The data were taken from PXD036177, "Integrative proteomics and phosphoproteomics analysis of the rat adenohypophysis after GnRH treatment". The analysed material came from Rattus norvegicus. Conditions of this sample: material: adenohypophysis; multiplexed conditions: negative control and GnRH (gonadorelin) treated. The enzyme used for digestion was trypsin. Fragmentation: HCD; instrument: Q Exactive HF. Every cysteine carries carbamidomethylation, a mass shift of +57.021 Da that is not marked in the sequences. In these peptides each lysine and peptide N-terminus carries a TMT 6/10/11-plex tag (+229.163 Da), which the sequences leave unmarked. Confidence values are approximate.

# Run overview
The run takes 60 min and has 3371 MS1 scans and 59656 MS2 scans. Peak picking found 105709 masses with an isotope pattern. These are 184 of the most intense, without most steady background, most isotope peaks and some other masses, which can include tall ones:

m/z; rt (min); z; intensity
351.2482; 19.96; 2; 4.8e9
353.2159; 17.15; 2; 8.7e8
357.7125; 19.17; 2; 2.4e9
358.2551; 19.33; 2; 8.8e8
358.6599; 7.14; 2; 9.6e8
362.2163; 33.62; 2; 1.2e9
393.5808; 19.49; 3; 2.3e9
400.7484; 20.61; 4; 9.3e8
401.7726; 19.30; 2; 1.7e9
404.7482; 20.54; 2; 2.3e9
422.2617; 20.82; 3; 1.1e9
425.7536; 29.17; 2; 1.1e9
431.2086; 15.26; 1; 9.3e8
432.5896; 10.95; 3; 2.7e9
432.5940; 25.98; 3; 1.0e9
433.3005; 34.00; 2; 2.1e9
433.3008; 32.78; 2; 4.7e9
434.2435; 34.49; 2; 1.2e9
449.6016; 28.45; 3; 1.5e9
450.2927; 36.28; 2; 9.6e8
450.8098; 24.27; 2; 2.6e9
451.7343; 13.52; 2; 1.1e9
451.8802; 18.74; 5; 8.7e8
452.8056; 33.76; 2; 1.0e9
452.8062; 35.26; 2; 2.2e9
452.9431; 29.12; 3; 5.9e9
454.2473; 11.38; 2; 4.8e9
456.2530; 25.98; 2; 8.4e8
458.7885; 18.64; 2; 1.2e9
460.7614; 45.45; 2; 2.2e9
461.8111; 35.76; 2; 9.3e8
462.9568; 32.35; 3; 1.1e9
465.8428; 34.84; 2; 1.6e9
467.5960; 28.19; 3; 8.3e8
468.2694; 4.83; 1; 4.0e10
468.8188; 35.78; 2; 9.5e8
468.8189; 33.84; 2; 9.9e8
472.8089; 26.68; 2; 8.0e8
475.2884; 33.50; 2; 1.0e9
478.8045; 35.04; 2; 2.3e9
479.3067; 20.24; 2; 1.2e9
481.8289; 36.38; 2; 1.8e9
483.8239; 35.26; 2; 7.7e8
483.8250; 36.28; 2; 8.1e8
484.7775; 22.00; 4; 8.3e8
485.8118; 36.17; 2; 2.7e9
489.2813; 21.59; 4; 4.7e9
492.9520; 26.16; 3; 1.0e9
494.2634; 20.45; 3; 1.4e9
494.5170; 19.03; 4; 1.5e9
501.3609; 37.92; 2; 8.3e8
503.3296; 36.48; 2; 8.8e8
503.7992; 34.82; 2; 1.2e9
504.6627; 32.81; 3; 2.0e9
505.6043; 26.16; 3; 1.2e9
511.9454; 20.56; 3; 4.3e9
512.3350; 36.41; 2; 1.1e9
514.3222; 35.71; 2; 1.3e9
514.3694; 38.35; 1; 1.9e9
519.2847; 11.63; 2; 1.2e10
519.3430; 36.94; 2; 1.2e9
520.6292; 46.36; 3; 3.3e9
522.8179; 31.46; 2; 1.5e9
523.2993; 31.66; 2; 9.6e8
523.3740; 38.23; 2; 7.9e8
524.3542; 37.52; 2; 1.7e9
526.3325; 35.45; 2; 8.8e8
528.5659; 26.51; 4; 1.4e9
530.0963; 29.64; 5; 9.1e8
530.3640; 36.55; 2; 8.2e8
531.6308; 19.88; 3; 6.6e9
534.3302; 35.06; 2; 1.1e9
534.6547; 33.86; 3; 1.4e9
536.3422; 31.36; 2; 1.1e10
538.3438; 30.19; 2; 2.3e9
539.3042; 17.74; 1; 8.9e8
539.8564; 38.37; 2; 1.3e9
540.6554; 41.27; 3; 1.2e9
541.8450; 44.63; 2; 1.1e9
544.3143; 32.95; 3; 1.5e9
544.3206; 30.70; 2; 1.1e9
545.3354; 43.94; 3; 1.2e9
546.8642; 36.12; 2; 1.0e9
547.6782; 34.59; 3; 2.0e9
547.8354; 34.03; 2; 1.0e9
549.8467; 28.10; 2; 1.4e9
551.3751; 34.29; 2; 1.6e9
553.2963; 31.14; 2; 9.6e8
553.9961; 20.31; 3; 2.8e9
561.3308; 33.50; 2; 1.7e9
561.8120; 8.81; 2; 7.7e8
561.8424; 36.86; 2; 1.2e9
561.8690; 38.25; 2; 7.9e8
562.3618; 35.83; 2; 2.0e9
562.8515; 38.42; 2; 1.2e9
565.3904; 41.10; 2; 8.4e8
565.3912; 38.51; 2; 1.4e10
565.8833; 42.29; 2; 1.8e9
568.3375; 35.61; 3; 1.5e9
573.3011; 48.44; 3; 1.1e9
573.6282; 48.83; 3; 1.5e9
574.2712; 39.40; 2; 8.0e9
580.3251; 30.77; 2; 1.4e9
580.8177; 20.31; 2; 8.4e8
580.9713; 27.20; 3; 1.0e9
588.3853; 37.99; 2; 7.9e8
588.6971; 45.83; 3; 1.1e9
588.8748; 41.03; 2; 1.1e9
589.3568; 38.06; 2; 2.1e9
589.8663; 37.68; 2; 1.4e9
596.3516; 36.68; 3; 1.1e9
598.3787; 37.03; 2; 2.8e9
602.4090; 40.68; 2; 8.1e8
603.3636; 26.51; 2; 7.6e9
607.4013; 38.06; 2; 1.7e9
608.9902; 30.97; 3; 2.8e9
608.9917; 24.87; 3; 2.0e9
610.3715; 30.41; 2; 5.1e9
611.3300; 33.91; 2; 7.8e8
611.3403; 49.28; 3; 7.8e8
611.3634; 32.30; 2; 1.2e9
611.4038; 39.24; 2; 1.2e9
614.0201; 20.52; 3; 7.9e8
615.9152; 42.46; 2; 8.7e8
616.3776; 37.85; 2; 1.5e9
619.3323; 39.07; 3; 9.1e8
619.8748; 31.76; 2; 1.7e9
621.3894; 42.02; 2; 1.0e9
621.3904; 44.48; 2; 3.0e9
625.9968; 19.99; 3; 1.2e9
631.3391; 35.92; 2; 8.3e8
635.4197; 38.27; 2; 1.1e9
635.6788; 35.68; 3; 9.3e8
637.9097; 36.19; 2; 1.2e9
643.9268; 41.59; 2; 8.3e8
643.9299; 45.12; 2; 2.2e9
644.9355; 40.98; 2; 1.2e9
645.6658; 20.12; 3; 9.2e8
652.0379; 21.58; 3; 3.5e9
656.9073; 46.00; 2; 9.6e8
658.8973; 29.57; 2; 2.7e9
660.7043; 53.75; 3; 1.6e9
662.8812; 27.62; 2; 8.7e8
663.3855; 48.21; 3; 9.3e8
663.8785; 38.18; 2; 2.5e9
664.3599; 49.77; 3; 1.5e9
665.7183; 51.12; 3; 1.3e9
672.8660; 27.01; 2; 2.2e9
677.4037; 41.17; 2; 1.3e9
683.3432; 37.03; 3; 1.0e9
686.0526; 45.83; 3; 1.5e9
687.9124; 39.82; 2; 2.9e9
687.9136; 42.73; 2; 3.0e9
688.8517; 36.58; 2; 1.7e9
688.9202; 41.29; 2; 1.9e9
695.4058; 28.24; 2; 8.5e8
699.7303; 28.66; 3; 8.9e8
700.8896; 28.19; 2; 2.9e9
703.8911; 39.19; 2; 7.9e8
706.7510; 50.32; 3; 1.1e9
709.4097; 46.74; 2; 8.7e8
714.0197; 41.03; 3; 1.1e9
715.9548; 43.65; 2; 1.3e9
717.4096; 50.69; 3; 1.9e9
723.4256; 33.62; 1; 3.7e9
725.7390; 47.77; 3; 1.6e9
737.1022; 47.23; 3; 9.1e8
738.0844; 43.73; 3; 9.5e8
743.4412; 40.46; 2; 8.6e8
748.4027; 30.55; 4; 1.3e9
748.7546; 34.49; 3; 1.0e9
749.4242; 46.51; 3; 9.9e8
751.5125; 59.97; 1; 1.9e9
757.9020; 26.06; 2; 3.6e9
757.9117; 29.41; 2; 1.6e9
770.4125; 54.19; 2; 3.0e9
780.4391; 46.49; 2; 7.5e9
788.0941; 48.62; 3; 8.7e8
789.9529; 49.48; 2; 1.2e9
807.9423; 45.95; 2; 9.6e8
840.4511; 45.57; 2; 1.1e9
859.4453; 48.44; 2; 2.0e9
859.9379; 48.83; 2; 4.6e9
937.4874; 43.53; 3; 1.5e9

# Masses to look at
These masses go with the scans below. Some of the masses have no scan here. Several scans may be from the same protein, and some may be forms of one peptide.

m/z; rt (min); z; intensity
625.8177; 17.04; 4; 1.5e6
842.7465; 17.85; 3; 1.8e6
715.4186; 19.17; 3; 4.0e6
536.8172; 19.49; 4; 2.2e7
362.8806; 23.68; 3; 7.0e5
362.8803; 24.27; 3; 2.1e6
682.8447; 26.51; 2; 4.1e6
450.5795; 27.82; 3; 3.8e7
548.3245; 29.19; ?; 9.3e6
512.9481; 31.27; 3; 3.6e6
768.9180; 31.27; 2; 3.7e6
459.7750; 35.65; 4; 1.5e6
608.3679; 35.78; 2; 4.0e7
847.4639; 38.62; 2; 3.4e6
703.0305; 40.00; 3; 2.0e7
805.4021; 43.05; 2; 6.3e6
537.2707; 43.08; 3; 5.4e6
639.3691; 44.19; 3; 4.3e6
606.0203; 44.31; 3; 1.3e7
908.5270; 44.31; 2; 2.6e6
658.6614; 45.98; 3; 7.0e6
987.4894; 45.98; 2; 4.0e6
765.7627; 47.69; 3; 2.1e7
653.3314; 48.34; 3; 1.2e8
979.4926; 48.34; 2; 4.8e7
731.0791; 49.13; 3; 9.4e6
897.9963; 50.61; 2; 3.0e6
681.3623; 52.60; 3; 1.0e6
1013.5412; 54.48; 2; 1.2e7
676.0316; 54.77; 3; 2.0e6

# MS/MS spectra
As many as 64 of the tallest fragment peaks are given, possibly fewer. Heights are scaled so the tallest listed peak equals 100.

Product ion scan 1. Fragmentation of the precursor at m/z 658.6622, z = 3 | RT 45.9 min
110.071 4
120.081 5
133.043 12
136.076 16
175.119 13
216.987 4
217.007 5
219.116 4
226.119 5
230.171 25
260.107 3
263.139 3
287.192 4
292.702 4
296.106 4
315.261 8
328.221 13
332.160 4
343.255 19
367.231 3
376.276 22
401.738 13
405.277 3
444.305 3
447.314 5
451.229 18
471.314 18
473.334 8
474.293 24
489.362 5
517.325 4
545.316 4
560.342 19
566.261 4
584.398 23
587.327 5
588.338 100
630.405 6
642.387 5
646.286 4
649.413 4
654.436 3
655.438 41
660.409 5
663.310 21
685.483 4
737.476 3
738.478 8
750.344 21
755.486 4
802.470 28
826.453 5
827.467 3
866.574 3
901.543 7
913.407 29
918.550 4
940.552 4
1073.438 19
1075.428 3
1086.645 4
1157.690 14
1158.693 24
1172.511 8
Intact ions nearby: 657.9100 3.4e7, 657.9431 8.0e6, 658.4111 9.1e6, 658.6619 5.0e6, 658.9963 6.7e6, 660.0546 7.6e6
Ions assigned:
  175.119 y1
  451.229 y3
  226.119 y3²⁺
  566.261 y4
  663.310 y5
  332.160 y5²⁺
  750.344 y6
  913.407 y7
  1073.438 y8
  1172.511 y9
  343.255 b1
  471.314 b2
  584.398 b3
  655.438 b4
  802.470 b5
  901.543 b6
  646.286 y5-NH3
  738.478 b5-CH4SO
  315.261 a1
  260.107 int VC
  120.081 immonium F
  133.043 immonium C(cam)
  136.076 immonium Y
  230.171 whole tag
Proposed peptides:
- LQLAM[Oxidation]VCYSPDFER [0.99]
From: Glutathione S-transferase Mu 2 (Gstm2, P08010)

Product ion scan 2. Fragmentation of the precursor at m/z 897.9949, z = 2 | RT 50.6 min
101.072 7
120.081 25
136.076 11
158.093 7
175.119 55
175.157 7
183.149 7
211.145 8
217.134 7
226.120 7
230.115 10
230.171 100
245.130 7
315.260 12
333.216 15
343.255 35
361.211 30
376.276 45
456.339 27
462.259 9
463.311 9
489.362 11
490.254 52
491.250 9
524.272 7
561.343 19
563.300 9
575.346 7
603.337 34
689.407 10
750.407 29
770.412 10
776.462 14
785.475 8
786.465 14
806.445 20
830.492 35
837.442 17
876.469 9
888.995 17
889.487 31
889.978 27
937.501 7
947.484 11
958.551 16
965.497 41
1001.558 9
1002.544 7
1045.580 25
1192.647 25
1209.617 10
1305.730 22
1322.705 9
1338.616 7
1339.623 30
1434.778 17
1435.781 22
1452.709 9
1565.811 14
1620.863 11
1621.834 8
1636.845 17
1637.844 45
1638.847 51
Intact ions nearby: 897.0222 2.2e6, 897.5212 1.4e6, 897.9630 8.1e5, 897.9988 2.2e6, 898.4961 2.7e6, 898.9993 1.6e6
Ions assigned:
  175.119 y1
  830.492 y7
  958.551 y8
  1045.580 y9
  1192.647 y10
  1305.730 y11
  1434.778 y12
  361.211 b1
  490.254 b2
  603.337 b3
  750.407 b4
  837.442 b5
  965.497 b6
  1209.617 b8
  1322.705 b9
  1620.863 b12
  158.093 y1-NH3
  947.484 b6-H2O
  333.216 a1
  462.259 a2
  575.346 a3
  937.501 a6
  888.995 p-H2O²⁺
  889.487 p-NH3²⁺
  217.134 int PF-CO
  226.120 int QP
  245.130 int PF
  101.072 immonium Q
  120.081 immonium F
  230.171 whole tag
  1435.781 y12+i
Proposed peptides:
- MELFSQPFIQAVR [0.99]
From: Nucleoside-triphosphatase, cancer-related (Ntpcr, A0A8I6GIM3)

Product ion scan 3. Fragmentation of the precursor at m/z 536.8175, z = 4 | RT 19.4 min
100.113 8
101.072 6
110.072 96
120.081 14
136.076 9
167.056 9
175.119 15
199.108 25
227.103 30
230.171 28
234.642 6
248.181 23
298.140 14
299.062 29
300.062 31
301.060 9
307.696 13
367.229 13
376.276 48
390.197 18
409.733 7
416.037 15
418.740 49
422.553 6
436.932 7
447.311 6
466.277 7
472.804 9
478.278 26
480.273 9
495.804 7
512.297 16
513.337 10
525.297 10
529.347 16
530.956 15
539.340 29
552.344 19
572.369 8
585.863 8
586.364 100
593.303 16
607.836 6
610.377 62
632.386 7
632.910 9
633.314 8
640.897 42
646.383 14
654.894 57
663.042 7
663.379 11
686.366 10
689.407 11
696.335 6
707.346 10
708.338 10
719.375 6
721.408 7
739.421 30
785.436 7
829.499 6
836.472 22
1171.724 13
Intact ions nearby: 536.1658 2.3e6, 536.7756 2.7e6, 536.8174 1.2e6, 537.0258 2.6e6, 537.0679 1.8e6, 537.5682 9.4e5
Ions assigned:
  376.276 y1
  539.340 y2
  610.377 y3
  739.421 y4
  836.472 y5
  418.740 y5²⁺
  472.804 b4²⁺
  529.347 b5²⁺
  1171.724 b6
  586.364 b6²⁺
  654.894 b7²⁺
  436.932 b7³⁺
  512.297 b9³⁺
  721.408 y4-H2O
  409.733 y5-H2O²⁺
  646.383 b7-NH3²⁺
  199.108 int PE-CO
  227.103 int PE
  298.140 int PEA
  101.072 immonium Q
  110.072 immonium H
  136.076 immonium Y
  230.171 whole tag
Proposed peptides:
- KQQTLNHPEAYK [0.99]
From: DBIRD complex subunit ZNF326 (Zfp326, A0ABK0LL74)

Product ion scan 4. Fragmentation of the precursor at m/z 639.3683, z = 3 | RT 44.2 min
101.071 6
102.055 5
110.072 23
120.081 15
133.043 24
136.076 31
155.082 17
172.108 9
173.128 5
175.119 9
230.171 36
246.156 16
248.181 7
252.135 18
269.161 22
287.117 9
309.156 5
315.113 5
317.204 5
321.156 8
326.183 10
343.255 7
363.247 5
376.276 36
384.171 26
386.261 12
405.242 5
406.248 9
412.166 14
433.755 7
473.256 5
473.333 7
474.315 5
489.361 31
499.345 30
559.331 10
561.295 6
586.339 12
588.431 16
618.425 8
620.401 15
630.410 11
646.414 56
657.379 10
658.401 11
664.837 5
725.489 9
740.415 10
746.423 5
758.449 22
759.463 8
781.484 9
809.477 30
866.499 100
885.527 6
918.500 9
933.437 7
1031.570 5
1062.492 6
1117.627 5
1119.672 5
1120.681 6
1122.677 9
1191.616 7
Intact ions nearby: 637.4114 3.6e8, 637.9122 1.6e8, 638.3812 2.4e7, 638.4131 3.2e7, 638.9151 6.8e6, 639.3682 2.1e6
Ions assigned:
  376.276 y1
  489.361 y2
  588.431 y3
  725.489 y4
  363.247 y4²⁺
  885.527 y5
  343.255 b1
  630.410 b4
  918.500 b6
  1031.570 b7
  1191.616 b8
  664.837 b9²⁺
  101.071 immonium Q
  110.072 immonium H
  133.043 immonium C(cam)
  230.171 whole tag
Proposed peptides:
- LSSIQCICHVIK [0.99]
From: Endoplasmic reticulum transmembrane helix translocase (Atp13a1, A6KAB6)

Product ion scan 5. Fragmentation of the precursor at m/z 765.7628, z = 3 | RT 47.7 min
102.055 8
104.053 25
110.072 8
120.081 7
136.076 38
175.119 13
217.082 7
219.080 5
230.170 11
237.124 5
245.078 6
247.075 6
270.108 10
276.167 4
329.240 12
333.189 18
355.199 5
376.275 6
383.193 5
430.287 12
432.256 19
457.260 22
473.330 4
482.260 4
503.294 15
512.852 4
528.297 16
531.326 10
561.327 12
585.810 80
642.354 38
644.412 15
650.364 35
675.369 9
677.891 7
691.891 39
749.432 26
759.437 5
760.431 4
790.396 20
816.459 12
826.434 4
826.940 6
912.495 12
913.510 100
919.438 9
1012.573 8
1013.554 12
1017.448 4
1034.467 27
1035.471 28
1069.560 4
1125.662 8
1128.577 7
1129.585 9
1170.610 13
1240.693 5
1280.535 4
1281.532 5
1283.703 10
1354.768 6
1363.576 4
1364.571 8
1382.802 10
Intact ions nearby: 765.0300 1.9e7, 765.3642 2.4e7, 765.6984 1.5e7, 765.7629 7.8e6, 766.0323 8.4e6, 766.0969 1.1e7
Ions assigned:
  175.119 y1
  432.256 y4
  531.326 y5
  644.412 y6
  759.437 y7
  816.459 y8
  913.510 y9
  457.260 y9²⁺
  1012.573 y10
  1125.662 y11
  1240.693 y12
  528.297 b7²⁺
  1170.610 b8
  585.810 b8²⁺
  1283.703 b9
  642.354 b9²⁺
  691.891 b10²⁺
  826.434 b13²⁺
  270.108 int PGD
  383.193 int PGDI
  482.260 int PGDIV
  230.170 whole tag
  826.940 b13²⁺+i
Proposed peptides:
- WRPIASDDIVPGDIVSIGR [0.99]
From: Endoplasmic reticulum transmembrane helix translocase (Atp13a1, A6KAB6)
Probably mixed in: VTMNDEDMDTYVFAVGTR (3+), giving y2 276.167, y3 333.189, b2 430.287, y5 503.294, b3 561.327, y6 650.364, b4 675.369, y7 749.432, b5 790.396, y8 912.495, b6 919.438, b7 1034.467, y10 1128.577, b9 1280.535

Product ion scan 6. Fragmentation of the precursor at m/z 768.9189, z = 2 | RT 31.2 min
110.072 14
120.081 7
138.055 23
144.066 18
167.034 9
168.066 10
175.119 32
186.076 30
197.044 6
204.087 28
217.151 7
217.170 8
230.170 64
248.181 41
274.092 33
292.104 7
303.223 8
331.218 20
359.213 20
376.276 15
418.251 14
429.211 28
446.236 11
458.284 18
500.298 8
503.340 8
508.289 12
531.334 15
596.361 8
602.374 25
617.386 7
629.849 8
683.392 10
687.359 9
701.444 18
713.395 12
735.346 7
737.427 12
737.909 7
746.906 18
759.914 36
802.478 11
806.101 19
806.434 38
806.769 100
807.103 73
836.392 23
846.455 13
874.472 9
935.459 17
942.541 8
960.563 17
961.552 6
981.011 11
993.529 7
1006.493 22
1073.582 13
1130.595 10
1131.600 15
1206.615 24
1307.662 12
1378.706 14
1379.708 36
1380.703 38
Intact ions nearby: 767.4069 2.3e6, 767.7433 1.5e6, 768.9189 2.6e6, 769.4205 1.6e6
Ions assigned:
  175.119 y1
  446.236 y4
  735.346 y7
  836.392 y8
  935.459 y9
  1006.493 y10
  1206.615 y12
  331.218 b1
  418.251 b2
  531.334 b3
  602.374 b4
  701.444 b5
  802.478 b6
  960.563 b8
  429.211 y4-NH3
  942.541 b8-H2O
  1073.582 b9-H2O
  303.223 a1
  503.340 a3
  759.914 p-H2O²⁺
  230.170 whole tag
Proposed peptides:
- TSLAVTASMPSSR [0.99]
From: Nuclear pore membrane glycoprotein 210 (Nup210, P11654)

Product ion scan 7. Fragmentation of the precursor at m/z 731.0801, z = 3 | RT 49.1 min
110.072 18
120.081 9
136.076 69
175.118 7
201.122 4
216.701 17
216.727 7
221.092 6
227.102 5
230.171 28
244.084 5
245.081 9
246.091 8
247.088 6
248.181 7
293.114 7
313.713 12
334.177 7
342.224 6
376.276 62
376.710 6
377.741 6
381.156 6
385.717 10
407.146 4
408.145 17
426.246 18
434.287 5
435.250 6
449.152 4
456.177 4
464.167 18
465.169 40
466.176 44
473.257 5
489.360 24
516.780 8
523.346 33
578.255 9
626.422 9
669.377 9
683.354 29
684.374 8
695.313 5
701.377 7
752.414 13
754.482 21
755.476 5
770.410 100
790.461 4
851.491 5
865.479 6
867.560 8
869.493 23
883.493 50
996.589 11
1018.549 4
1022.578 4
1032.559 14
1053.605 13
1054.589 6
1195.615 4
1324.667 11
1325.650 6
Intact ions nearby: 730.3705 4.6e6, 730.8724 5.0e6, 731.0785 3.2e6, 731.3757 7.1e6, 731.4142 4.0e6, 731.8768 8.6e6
Ions assigned:
  376.276 y1
  489.360 y2
  626.422 y3
  313.713 y3²⁺
  342.224 y4²⁺
  754.482 y5
  377.741 y5²⁺
  867.560 y6
  434.287 y6²⁺
  473.257 b3
  669.377 b5
  869.493 b7
  1032.559 b8
  1195.615 b9
  1324.667 b10
  752.414 b6-H2O
  851.491 b7-H2O
  201.122 int VT
  293.114 int YE
  456.177 int YYE
  110.072 immonium H
  136.076 immonium Y
  230.171 whole tag
Proposed peptides:
- DAGPVTVYYEIAGHLK [0.99]
From: Nuclear pore membrane glycoprotein 210 (Nup210, P11654)

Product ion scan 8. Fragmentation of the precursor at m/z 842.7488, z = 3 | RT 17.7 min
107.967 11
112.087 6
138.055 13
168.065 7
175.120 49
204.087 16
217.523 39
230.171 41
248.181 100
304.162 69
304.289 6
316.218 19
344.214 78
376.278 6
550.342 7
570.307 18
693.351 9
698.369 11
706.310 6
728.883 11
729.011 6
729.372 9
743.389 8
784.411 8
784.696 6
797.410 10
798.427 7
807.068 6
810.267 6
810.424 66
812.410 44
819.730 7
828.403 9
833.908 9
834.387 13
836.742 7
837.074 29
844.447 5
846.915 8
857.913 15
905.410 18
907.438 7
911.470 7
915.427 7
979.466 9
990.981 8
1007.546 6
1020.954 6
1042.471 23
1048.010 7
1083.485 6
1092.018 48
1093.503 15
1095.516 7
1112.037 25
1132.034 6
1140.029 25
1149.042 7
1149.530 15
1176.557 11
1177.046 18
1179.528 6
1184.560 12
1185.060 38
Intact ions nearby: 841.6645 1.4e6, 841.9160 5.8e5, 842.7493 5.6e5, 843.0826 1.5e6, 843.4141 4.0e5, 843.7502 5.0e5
Ions assigned: no assignments
Proposed peptides: unidentified

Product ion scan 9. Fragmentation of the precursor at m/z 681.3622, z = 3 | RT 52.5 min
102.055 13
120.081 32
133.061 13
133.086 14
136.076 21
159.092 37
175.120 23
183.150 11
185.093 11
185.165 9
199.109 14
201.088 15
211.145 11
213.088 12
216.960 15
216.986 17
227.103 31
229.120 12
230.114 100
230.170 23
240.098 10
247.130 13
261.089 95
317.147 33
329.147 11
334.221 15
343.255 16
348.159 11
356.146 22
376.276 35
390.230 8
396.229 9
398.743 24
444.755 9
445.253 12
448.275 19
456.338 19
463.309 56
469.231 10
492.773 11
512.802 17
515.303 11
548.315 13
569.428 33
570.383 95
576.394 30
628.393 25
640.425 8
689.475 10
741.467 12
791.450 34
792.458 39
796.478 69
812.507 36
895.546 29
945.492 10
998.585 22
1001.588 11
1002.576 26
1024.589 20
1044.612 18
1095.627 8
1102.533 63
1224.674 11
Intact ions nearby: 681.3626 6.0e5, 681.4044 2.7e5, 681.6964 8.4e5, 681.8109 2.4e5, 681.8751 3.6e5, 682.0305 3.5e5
Ions assigned:
  133.061 y1
  230.114 y2
  317.147 y3
  343.255 b1
  456.338 b2
  570.383 b3
  796.478 b5
  895.546 b6
  1024.589 b7
  1095.627 b8
  1224.674 b9
  213.088 y2-NH3
  329.147 int AEQ
  348.159 int LM[Oxidation]S
  102.055 immonium E
  230.170 whole tag
Proposed peptides:
- LLNPEVEAEQILM[Oxidation]SPN [0.99]
From: Nuclear pore membrane glycoprotein 210 (Nup210, P11654)

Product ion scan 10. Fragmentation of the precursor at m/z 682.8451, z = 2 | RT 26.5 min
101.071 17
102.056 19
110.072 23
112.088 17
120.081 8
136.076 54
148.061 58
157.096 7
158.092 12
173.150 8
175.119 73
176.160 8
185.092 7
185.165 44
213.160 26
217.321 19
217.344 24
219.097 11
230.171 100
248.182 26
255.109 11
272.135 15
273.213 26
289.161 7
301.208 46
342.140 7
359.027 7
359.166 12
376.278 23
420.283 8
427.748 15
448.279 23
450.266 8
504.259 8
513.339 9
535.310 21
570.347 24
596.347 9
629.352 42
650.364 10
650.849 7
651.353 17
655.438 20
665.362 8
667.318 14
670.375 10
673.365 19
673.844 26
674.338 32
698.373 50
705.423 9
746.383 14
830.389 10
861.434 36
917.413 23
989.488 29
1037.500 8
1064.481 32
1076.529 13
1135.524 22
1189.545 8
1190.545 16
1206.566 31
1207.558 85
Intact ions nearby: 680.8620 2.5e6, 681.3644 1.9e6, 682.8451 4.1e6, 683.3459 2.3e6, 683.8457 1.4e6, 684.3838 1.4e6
Ions assigned:
  175.119 y1
  289.161 y2
  667.318 y5
  917.413 y7
  1064.481 y8
  301.208 b1
  448.279 b2
  535.310 b3
  698.373 b4
  861.434 b5
  989.488 b6
  1076.529 b7
  158.092 y1-NH3
  272.135 y2-NH3
  359.166 y3-NH3
  273.213 a1
  420.283 a2
  670.375 a4
  673.844 p-H2O²⁺
  674.338 p-NH3²⁺
  101.071 immonium Q
  112.088 immonium R-NH3
  120.081 immonium F
  136.076 immonium Y
  230.171 whole tag
Proposed peptides:
- AFSYYQSNR [0.99]
From: Endoplasmic reticulum transmembrane helix translocase (Atp13a1, A6KAB6)

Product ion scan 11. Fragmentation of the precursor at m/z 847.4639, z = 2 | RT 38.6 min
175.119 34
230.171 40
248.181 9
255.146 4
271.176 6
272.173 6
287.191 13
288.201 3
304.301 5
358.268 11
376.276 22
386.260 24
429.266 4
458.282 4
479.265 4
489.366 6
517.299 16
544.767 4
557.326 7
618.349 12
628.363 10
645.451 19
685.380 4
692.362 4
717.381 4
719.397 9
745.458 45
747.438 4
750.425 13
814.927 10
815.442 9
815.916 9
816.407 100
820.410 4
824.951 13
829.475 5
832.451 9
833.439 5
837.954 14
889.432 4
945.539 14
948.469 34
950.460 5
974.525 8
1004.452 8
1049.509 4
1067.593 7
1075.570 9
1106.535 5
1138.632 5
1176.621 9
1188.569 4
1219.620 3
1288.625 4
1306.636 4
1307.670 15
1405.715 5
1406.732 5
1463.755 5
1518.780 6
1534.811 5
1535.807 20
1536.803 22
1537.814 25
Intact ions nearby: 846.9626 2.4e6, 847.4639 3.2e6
Ions assigned:
  175.119 y1
  288.201 y2
  745.458 y7
  974.525 y10
  1075.570 y11
  1176.621 y12
  1307.670 y13
  1406.732 y14
  287.191 b1
  386.260 b2
  517.299 b3
  618.349 b4
  719.397 b5
  833.439 b7
  948.469 b8
  1049.509 b9
  1106.535 b10
  1219.620 b11
  1306.636 b12
  1405.715 b13
  271.176 y2-NH3
  1288.625 b12-H2O
  358.268 a2
  837.954 p-H2O²⁺
  230.171 whole tag
Proposed peptides:
- GVMTTGGDTGLSVIR isolated at M+1 [0.99]
From: Nuclear pore membrane glycoprotein 210 (Nup210, P11654)

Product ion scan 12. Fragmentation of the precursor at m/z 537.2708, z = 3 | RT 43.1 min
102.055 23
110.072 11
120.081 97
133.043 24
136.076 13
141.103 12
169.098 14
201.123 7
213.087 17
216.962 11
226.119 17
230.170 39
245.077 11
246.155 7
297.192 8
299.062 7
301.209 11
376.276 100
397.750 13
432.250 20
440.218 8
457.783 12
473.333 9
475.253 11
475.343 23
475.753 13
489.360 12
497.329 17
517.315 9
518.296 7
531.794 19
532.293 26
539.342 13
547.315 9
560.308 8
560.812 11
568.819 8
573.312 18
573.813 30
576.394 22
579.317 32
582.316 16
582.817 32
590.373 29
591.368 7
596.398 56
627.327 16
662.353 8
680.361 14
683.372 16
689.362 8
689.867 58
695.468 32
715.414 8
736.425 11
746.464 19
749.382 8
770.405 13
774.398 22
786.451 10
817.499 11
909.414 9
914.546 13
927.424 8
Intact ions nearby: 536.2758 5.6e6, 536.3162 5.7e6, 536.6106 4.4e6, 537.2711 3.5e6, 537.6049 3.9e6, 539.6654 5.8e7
Ions assigned:
  376.276 y1
  683.372 y3
  770.405 y4
  432.250 b2
  579.317 b3
  680.361 b4
  927.424 b6
  518.296 y2-H2O
  662.353 b4-H2O
  909.414 b6-H2O
  120.081 immonium F
  133.043 immonium C(cam)
  230.170 whole tag
Proposed peptides:
- MAFTCSFCK [0.99]
From: DBIRD complex subunit ZNF326 (Zfp326, A0ABK0LL74)

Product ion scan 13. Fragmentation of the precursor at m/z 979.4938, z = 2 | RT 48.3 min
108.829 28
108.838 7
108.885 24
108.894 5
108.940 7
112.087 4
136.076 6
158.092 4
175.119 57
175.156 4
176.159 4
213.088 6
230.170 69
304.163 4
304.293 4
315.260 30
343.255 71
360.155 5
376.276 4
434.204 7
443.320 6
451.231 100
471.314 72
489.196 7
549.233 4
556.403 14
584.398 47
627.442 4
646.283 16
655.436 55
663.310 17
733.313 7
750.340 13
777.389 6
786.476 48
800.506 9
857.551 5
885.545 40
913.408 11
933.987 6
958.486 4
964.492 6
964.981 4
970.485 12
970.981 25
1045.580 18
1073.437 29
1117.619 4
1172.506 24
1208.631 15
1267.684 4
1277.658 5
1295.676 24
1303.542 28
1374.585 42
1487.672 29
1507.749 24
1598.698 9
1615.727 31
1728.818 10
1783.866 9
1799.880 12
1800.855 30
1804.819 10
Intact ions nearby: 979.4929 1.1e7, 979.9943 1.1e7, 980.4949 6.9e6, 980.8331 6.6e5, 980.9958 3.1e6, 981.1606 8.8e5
Against scan 1, this peptide measures about 15.99 Da lighter. The peaks in common include that scan's b4, y1, y3, y5, y6, y7, y8 and y9. Moved by the same mass: that scan's b5 to 786.476, b6 to 885.545.
Ions assigned:
  175.119 y1
  304.163 y2
  451.231 y3
  663.310 y5
  750.340 y6
  913.408 y7
  1073.437 y8
  1172.506 y9
  1303.542 y10
  1374.585 y11
  1487.672 y12
  1615.727 y13
  343.255 b1
  471.314 b2
  584.398 b3
  655.436 b4
  786.476 b5
  885.545 b6
  1045.580 b7
  1208.631 b8
  1295.676 b9
  1507.749 b11
  1783.866 b13
  158.092 y1-NH3
  434.204 y3-NH3
  549.233 y4-NH3
  646.283 y5-NH3
  733.313 y6-NH3
  1598.698 y13-NH3
  1277.658 b9-H2O
  315.260 a1
  443.320 a2
  556.403 a3
  627.442 a4
  857.551 a6
  1267.684 a9
  970.485 p-H2O²⁺
  970.981 p-NH3²⁺
  213.088 int PD
  360.155 int PDF
  489.196 int PDFE
  112.087 immonium R-NH3
  136.076 immonium Y
  230.170 whole tag
Proposed peptides:
- LQLAMVCYSPDFER [0.99]
From: Glutathione S-transferase Mu 2 (Gstm2, P08010)

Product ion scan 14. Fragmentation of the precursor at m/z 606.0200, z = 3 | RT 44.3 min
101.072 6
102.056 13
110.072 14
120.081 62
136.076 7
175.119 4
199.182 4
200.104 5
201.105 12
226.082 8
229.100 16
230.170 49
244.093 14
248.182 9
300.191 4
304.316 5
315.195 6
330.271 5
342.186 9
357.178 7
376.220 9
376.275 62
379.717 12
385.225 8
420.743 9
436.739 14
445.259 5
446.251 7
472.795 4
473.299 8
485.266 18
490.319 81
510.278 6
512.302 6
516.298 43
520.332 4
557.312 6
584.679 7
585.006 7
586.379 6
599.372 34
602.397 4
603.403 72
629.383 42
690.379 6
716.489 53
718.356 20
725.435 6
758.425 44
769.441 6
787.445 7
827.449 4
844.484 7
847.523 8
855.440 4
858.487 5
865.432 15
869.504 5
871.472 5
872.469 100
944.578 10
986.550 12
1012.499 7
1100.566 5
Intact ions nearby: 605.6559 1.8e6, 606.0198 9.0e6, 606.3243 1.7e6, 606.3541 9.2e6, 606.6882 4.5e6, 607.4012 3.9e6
Ions assigned:
  376.275 y1
  490.319 y2
  603.403 y3
  716.489 y4
  847.523 y5
  944.578 y6
  472.795 y6²⁺
  445.259 b3
  516.298 b4
  629.383 b5
  758.425 b6
  872.469 b7
  1100.566 b9
  473.299 y2-NH3
  586.379 y3-NH3
  855.440 b7-NH3
  200.104 int GAA
  201.105 int PM-CO
  226.082 int EN-H2O
  229.100 int PM
  244.093 int EN
  342.186 int PML
  357.178 int LEN
  102.056 immonium E
  230.170 whole tag
Proposed peptides:
- SGAALENPMLLNK [0.99]
From: Ubiquitin-like modifier-activating enzyme ATG7 (Atg7, Q641Y5)

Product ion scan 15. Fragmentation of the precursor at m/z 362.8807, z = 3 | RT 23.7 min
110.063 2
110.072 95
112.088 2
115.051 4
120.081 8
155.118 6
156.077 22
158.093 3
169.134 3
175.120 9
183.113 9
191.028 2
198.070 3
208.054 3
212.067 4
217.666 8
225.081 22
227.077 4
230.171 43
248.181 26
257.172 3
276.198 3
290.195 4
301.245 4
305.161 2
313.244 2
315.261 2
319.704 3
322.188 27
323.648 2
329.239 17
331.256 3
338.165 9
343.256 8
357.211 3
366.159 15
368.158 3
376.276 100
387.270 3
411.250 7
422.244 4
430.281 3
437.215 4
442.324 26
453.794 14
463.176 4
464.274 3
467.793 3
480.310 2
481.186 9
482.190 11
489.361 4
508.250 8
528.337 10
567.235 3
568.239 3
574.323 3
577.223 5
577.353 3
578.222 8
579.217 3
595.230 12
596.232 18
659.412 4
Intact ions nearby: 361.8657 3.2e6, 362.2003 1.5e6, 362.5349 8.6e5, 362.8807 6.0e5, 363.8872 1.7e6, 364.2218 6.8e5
Ions assigned:
  175.120 y1
  322.188 y2
  437.215 y3
  508.250 y4
  329.239 b1
  442.324 b2
  290.195 b3²⁺
  158.093 y1-NH3
  305.161 y2-NH3
  301.245 a1
  110.072 immonium H
  112.088 immonium R-NH3
  120.081 immonium F
  230.171 whole tag
Proposed peptides:
- VLHAN[Deamidated]FR [0.99]
From: Serpin family A member 4 (Serpina4, A0ABK0LIE8)

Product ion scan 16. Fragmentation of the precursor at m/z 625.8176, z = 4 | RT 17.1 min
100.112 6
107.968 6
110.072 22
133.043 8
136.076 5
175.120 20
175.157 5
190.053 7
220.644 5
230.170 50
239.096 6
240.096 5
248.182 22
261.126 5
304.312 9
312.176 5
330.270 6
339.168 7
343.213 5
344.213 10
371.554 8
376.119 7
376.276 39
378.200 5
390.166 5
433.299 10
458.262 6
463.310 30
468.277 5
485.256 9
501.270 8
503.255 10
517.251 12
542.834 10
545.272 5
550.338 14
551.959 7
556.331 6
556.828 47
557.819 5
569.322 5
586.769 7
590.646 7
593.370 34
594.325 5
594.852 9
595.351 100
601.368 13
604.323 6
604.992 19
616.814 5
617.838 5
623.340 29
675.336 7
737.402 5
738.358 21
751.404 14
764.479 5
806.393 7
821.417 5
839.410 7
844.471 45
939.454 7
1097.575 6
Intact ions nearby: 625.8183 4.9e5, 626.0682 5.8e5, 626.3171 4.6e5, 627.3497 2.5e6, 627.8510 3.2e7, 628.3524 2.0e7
Ions assigned:
  376.276 y1
  463.310 y2
  623.340 y3
  312.176 y3²⁺
  738.358 y4
  839.410 y5
  468.277 b2
  569.322 b3
  378.200 b5²⁺
  556.828 b6²⁺
  371.554 b6³⁺
  458.262 b8³⁺
  751.404 b9²⁺
  501.270 b9³⁺
  939.454 b12²⁺
  821.417 y5-H2O
  390.166 int PYE
  110.072 immonium H
  133.043 immonium C(cam)
  136.076 immonium Y
  230.170 whole tag
Proposed peptides:
- THTGEKPYECTDCSK [0.99]
From: RIKEN cDNA 2610008E11 gene like (2610008E11Rikl, D3ZKP7)

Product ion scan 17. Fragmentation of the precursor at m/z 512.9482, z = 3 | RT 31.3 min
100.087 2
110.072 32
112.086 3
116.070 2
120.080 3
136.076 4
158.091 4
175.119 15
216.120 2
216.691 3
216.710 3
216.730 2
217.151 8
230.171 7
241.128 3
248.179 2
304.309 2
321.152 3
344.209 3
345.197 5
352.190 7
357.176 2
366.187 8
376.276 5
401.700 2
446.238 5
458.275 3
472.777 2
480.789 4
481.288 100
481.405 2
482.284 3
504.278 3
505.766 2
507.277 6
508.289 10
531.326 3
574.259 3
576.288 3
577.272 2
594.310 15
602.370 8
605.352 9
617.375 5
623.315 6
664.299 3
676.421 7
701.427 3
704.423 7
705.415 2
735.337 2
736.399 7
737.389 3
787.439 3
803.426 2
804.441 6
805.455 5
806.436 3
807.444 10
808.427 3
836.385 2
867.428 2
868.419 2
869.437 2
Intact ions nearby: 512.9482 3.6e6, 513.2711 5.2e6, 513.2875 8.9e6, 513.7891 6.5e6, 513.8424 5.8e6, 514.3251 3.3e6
The same neutral mass as scan 6, in a different charge state and at about the same time. Shared peaks include that scan's b3, b4, y1, y4, y7 and y8.
Ions assigned:
  175.119 y1
  446.238 y4
  577.272 y5
  664.299 y6
  735.337 y7
  836.385 y8
  531.326 b3
  602.370 b4
  701.427 b5
  158.091 y1-NH3
  507.277 p-NH3³⁺
  112.086 immonium R-NH3
Proposed peptides:
- TSLAVTASMPSSR [0.90]
From: Nuclear pore membrane glycoprotein 210 (Nup210, P11654)

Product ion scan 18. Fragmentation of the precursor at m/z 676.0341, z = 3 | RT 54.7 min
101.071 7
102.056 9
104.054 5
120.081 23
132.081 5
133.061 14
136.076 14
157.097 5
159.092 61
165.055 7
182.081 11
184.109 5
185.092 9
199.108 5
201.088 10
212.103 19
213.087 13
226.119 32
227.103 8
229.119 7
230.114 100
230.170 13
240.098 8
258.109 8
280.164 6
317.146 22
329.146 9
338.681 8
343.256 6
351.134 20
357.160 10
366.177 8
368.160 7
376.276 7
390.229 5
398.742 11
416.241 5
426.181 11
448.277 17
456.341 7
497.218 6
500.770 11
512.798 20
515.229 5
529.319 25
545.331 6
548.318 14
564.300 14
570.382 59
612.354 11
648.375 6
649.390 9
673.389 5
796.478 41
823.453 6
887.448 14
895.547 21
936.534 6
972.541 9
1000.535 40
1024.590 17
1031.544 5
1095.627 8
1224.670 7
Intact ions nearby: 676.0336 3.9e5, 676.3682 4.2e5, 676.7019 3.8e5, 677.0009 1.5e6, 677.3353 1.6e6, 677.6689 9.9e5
Relative to scan 9, this peptide measures about 15.98 Da lighter. Shared peaks include that scan's b5, b6, b7, b8, b9, y1, y2 and y3.
Ions assigned:
  133.061 y1
  230.114 y2
  317.146 y3
  343.256 b1
  456.341 b2
  570.382 b3
  796.478 b5
  895.547 b6
  1024.590 b7
  1095.627 b8
  1224.670 b9
  212.103 y2-H2O
  213.087 y2-NH3
  329.146 int AEQ
  101.071 immonium Q
  102.056 immonium E
  104.054 immonium M
  230.170 whole tag
Proposed peptides:
- LLNPEVEAEQILMSPN [0.99]
From: Nuclear pore membrane glycoprotein 210 (Nup210, P11654)

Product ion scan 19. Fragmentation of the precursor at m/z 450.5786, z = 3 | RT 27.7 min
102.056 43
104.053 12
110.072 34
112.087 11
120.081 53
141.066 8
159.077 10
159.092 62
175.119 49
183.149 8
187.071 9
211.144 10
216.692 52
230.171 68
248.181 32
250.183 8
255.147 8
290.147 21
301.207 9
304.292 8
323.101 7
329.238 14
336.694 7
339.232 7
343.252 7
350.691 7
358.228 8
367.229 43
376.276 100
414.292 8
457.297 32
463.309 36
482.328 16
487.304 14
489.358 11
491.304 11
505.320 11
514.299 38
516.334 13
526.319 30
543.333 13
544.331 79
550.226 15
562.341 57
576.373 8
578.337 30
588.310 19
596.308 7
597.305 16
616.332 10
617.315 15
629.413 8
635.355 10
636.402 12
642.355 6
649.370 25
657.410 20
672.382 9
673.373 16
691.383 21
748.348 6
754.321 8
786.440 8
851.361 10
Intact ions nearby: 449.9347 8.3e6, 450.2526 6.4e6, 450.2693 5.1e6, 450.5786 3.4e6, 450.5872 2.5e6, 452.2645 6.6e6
Ions assigned:
  175.119 y1
  290.147 y2
  550.226 y4
  754.321 y6
  851.361 y7
  343.252 b1
  250.183 b2²⁺
  588.310 b8²⁺
  482.328 b2-NH3
  636.402 b4-NH3
  102.056 immonium E
  104.053 immonium M
  112.087 immonium R-NH3
  120.081 immonium F
  230.171 whole tag
Proposed peptides:
- LRPGFMEDR [0.99]
From: DBIRD complex subunit ZNF326 (Zfp326, A0ABK0LL74)

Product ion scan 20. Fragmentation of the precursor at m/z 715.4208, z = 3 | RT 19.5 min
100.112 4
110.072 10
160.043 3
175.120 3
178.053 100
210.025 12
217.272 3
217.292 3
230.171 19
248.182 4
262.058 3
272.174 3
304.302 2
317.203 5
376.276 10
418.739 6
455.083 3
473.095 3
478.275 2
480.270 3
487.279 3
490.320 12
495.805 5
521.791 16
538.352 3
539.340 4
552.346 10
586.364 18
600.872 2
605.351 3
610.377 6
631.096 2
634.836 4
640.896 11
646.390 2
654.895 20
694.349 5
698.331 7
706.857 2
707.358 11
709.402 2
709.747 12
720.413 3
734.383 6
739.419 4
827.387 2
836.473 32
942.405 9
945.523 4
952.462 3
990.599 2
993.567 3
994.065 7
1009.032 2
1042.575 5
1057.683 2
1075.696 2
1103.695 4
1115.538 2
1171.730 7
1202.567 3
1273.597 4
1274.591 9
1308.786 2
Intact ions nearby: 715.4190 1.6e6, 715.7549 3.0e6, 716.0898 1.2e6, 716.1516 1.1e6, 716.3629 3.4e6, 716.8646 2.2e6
Same neutral mass as scan 3, in a different charge state and at about the same time. Shared peaks include scan 3's b6²⁺, b7²⁺, y1, y2, y3, y4, y5 and y5²⁺.
Ions assigned:
  376.276 y1
  539.340 y2
  610.377 y3
  739.419 y4
  836.473 y5
  418.739 y5²⁺
  1057.683 b5
  1171.730 b6
  586.364 b6²⁺
  1308.786 b7
  654.895 b7²⁺
  709.747 p-NH3³⁺
  110.072 immonium H
  230.171 whole tag
Proposed peptides:
- KQQTLNHPEAYK [0.99]
From: DBIRD complex subunit ZNF326 (Zfp326, A0ABK0LL74)

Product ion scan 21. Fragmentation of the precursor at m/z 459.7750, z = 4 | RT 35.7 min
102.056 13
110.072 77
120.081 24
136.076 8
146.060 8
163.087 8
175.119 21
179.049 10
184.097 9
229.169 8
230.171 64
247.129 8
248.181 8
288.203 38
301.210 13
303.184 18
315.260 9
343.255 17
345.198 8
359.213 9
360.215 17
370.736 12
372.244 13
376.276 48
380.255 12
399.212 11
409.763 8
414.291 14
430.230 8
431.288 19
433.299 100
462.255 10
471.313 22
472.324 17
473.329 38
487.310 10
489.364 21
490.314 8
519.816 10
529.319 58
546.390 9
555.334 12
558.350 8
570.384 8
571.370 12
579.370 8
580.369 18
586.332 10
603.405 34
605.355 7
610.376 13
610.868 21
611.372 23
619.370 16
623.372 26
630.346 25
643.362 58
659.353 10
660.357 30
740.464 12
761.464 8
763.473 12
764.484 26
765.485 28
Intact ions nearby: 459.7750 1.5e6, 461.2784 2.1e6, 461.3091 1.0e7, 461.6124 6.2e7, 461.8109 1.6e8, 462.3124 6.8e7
Ions assigned:
  376.276 y1
  433.299 y2
  603.405 y4
  740.464 y5
  370.736 y5²⁺
  519.816 y8²⁺
  555.334 y9²⁺
  301.210 b1
  414.291 b2
  529.319 b3
  110.072 immonium H
  230.171 whole tag
Proposed peptides:
- ALDPTAGQLHGLGK [0.99]
From: Nuclear pore membrane glycoprotein 210 (Nup210, P11654)

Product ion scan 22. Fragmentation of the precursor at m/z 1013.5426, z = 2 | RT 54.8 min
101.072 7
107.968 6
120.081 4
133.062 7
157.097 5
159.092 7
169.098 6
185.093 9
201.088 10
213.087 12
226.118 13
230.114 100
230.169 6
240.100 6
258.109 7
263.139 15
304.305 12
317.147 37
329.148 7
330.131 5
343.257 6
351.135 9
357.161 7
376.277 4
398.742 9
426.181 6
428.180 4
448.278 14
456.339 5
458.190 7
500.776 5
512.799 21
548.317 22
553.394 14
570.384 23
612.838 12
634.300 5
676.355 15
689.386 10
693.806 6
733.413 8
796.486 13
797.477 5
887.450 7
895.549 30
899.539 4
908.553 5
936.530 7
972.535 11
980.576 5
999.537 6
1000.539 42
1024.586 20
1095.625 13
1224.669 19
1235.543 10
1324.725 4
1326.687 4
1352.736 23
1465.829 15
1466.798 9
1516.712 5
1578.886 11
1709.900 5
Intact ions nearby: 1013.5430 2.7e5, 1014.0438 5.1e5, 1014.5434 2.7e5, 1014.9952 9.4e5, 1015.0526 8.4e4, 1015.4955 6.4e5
Same neutral mass as scan 18, at another charge and at about the same time. The peaks in common include that scan's b5, b6, b7, b8, b9, y1, y2 and y3.
Ions assigned:
  133.062 y1
  230.114 y2
  317.147 y3
  343.257 b1
  456.339 b2
  570.384 b3
  796.486 b5
  895.549 b6
  1024.586 b7
  1095.625 b8
  1224.669 b9
  1352.736 b10
  1465.829 b11
  1578.886 b12
  213.087 y2-NH3
  157.097 int SP-CO
  185.093 int SP
  201.088 int EA
  240.100 int EQ-H2O
  258.109 int EQ
  329.148 int AEQ
  330.131 int EAE
  458.190 int EAEQ
  101.072 immonium Q
  230.169 whole tag
Proposed peptides:
- LLNPEVEAEQILMSPN [0.99]
From: Nuclear pore membrane glycoprotein 210 (Nup210, P11654)

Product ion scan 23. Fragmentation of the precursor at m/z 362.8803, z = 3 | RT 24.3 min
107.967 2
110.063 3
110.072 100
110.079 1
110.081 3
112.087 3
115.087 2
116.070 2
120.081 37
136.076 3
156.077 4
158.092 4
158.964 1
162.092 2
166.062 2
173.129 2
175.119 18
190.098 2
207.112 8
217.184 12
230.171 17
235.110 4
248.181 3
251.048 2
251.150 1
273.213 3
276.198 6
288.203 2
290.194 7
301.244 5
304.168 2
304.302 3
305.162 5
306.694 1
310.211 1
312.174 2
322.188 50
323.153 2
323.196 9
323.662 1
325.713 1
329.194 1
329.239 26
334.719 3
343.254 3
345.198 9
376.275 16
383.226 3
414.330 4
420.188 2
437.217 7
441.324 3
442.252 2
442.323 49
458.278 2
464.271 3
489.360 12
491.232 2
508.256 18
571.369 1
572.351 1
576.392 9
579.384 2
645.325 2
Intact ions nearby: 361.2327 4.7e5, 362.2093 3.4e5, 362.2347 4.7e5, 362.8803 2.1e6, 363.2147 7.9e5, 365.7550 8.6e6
Same precursor as scan 15. Shared peaks include that scan's b1, b2, b3²⁺, y1, y2, y3 and y4.
Ions assigned:
  175.119 y1
  322.188 y2
  437.217 y3
  508.256 y4
  323.153 y5²⁺
  329.239 b1
  442.323 b2
  579.384 b3
  290.194 b3²⁺
  325.713 b4²⁺
  383.226 b5²⁺
  158.092 y1-NH3
  305.162 y2-NH3
  420.188 y3-NH3
  491.232 y4-NH3
  301.244 a1
  414.330 a2
  251.150 int LH
  110.072 immonium H
  112.087 immonium R-NH3
  120.081 immonium F
  230.171 whole tag
Proposed peptides:
- VLHAN[Deamidated]FR [0.99]
From: Serpin family A member 4 (Serpina4, A0ABK0LIE8)

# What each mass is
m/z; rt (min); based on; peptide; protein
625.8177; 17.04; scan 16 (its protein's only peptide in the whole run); THTGEKPYECTDCSK; RIKEN cDNA 2610008E11 gene like (D3ZKP7) (rests on one peptide)
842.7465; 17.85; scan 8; not assigned; -
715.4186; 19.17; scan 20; KQQTLNHPEAYK; Zfp326
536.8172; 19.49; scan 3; KQQTLNHPEAYK; Zfp326
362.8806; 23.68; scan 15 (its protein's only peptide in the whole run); VLHAN[Deamidated]FR; Serpina4 (rests on one peptide)
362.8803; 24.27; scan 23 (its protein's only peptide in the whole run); VLHAN[Deamidated]FR; Serpina4 (rests on one peptide)
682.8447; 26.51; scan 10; AFSYYQSNR; Atp13a1
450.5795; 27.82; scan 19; LRPGFMEDR; Zfp326
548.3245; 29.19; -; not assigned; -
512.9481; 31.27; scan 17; TSLAVTASMPSSR; Nup210
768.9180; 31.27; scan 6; TSLAVTASMPSSR; Nup210
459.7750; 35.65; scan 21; ALDPTAGQLHGLGK; Nup210
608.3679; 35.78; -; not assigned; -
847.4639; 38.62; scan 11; GVMTTGGDTGLSVIR isolated at M+1; Nup210
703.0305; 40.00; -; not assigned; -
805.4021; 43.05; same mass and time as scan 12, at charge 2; MAFTCSFCK; Zfp326
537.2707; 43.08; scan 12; MAFTCSFCK; Zfp326
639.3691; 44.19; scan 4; LSSIQCICHVIK; Atp13a1
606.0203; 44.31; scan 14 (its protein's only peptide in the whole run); SGAALENPMLLNK; Atg7 (rests on one peptide)
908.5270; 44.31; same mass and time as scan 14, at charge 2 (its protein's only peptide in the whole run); SGAALENPMLLNK; Atg7 (rests on one peptide)
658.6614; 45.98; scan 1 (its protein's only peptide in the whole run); LQLAM[Oxidation]VCYSPDFER; Gstm2 (rests on one peptide)
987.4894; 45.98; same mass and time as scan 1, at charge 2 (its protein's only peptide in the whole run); LQLAM[Oxidation]VCYSPDFER; Gstm2 (rests on one peptide)
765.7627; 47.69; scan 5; WRPIASDDIVPGDIVSIGR; Atp13a1
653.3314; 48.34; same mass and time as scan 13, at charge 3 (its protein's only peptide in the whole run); LQLAMVCYSPDFER; Gstm2 (rests on one peptide)
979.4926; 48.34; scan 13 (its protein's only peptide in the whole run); LQLAMVCYSPDFER; Gstm2 (rests on one peptide)
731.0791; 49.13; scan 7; DAGPVTVYYEIAGHLK; Nup210
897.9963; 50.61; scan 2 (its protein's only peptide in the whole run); MELFSQPFIQAVR; Ntpcr (rests on one peptide)
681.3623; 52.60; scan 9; LLNPEVEAEQILM[Oxidation]SPN; Nup210
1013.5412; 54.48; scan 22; LLNPEVEAEQILMSPN; Nup210
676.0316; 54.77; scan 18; LLNPEVEAEQILMSPN; Nup210

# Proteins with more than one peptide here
- Scans 3, 12, 19 and 20: 3 peptides of DBIRD complex subunit ZNF326 (Zfp326, A0ABK0LL74). These scans cover residues 329-337, 498-506 and 560-571 of its 786 residues.
- Scans 4, 5 and 10: 3 peptides of Endoplasmic reticulum transmembrane helix translocase (Atp13a1, A6KAB6). These scans cover residues 193-201, 303-321 and 957-968 of its 1197 residues.
- Scans 6, 7, 9, 11, 17, 18, 21 and 22: 5 peptides of Nuclear pore membrane glycoprotein 210 (Nup210, P11654). These scans cover residues 501-515, 1259-1272, 1288-1303, 1529-1544 and 1663-1675 of its 1886 residues.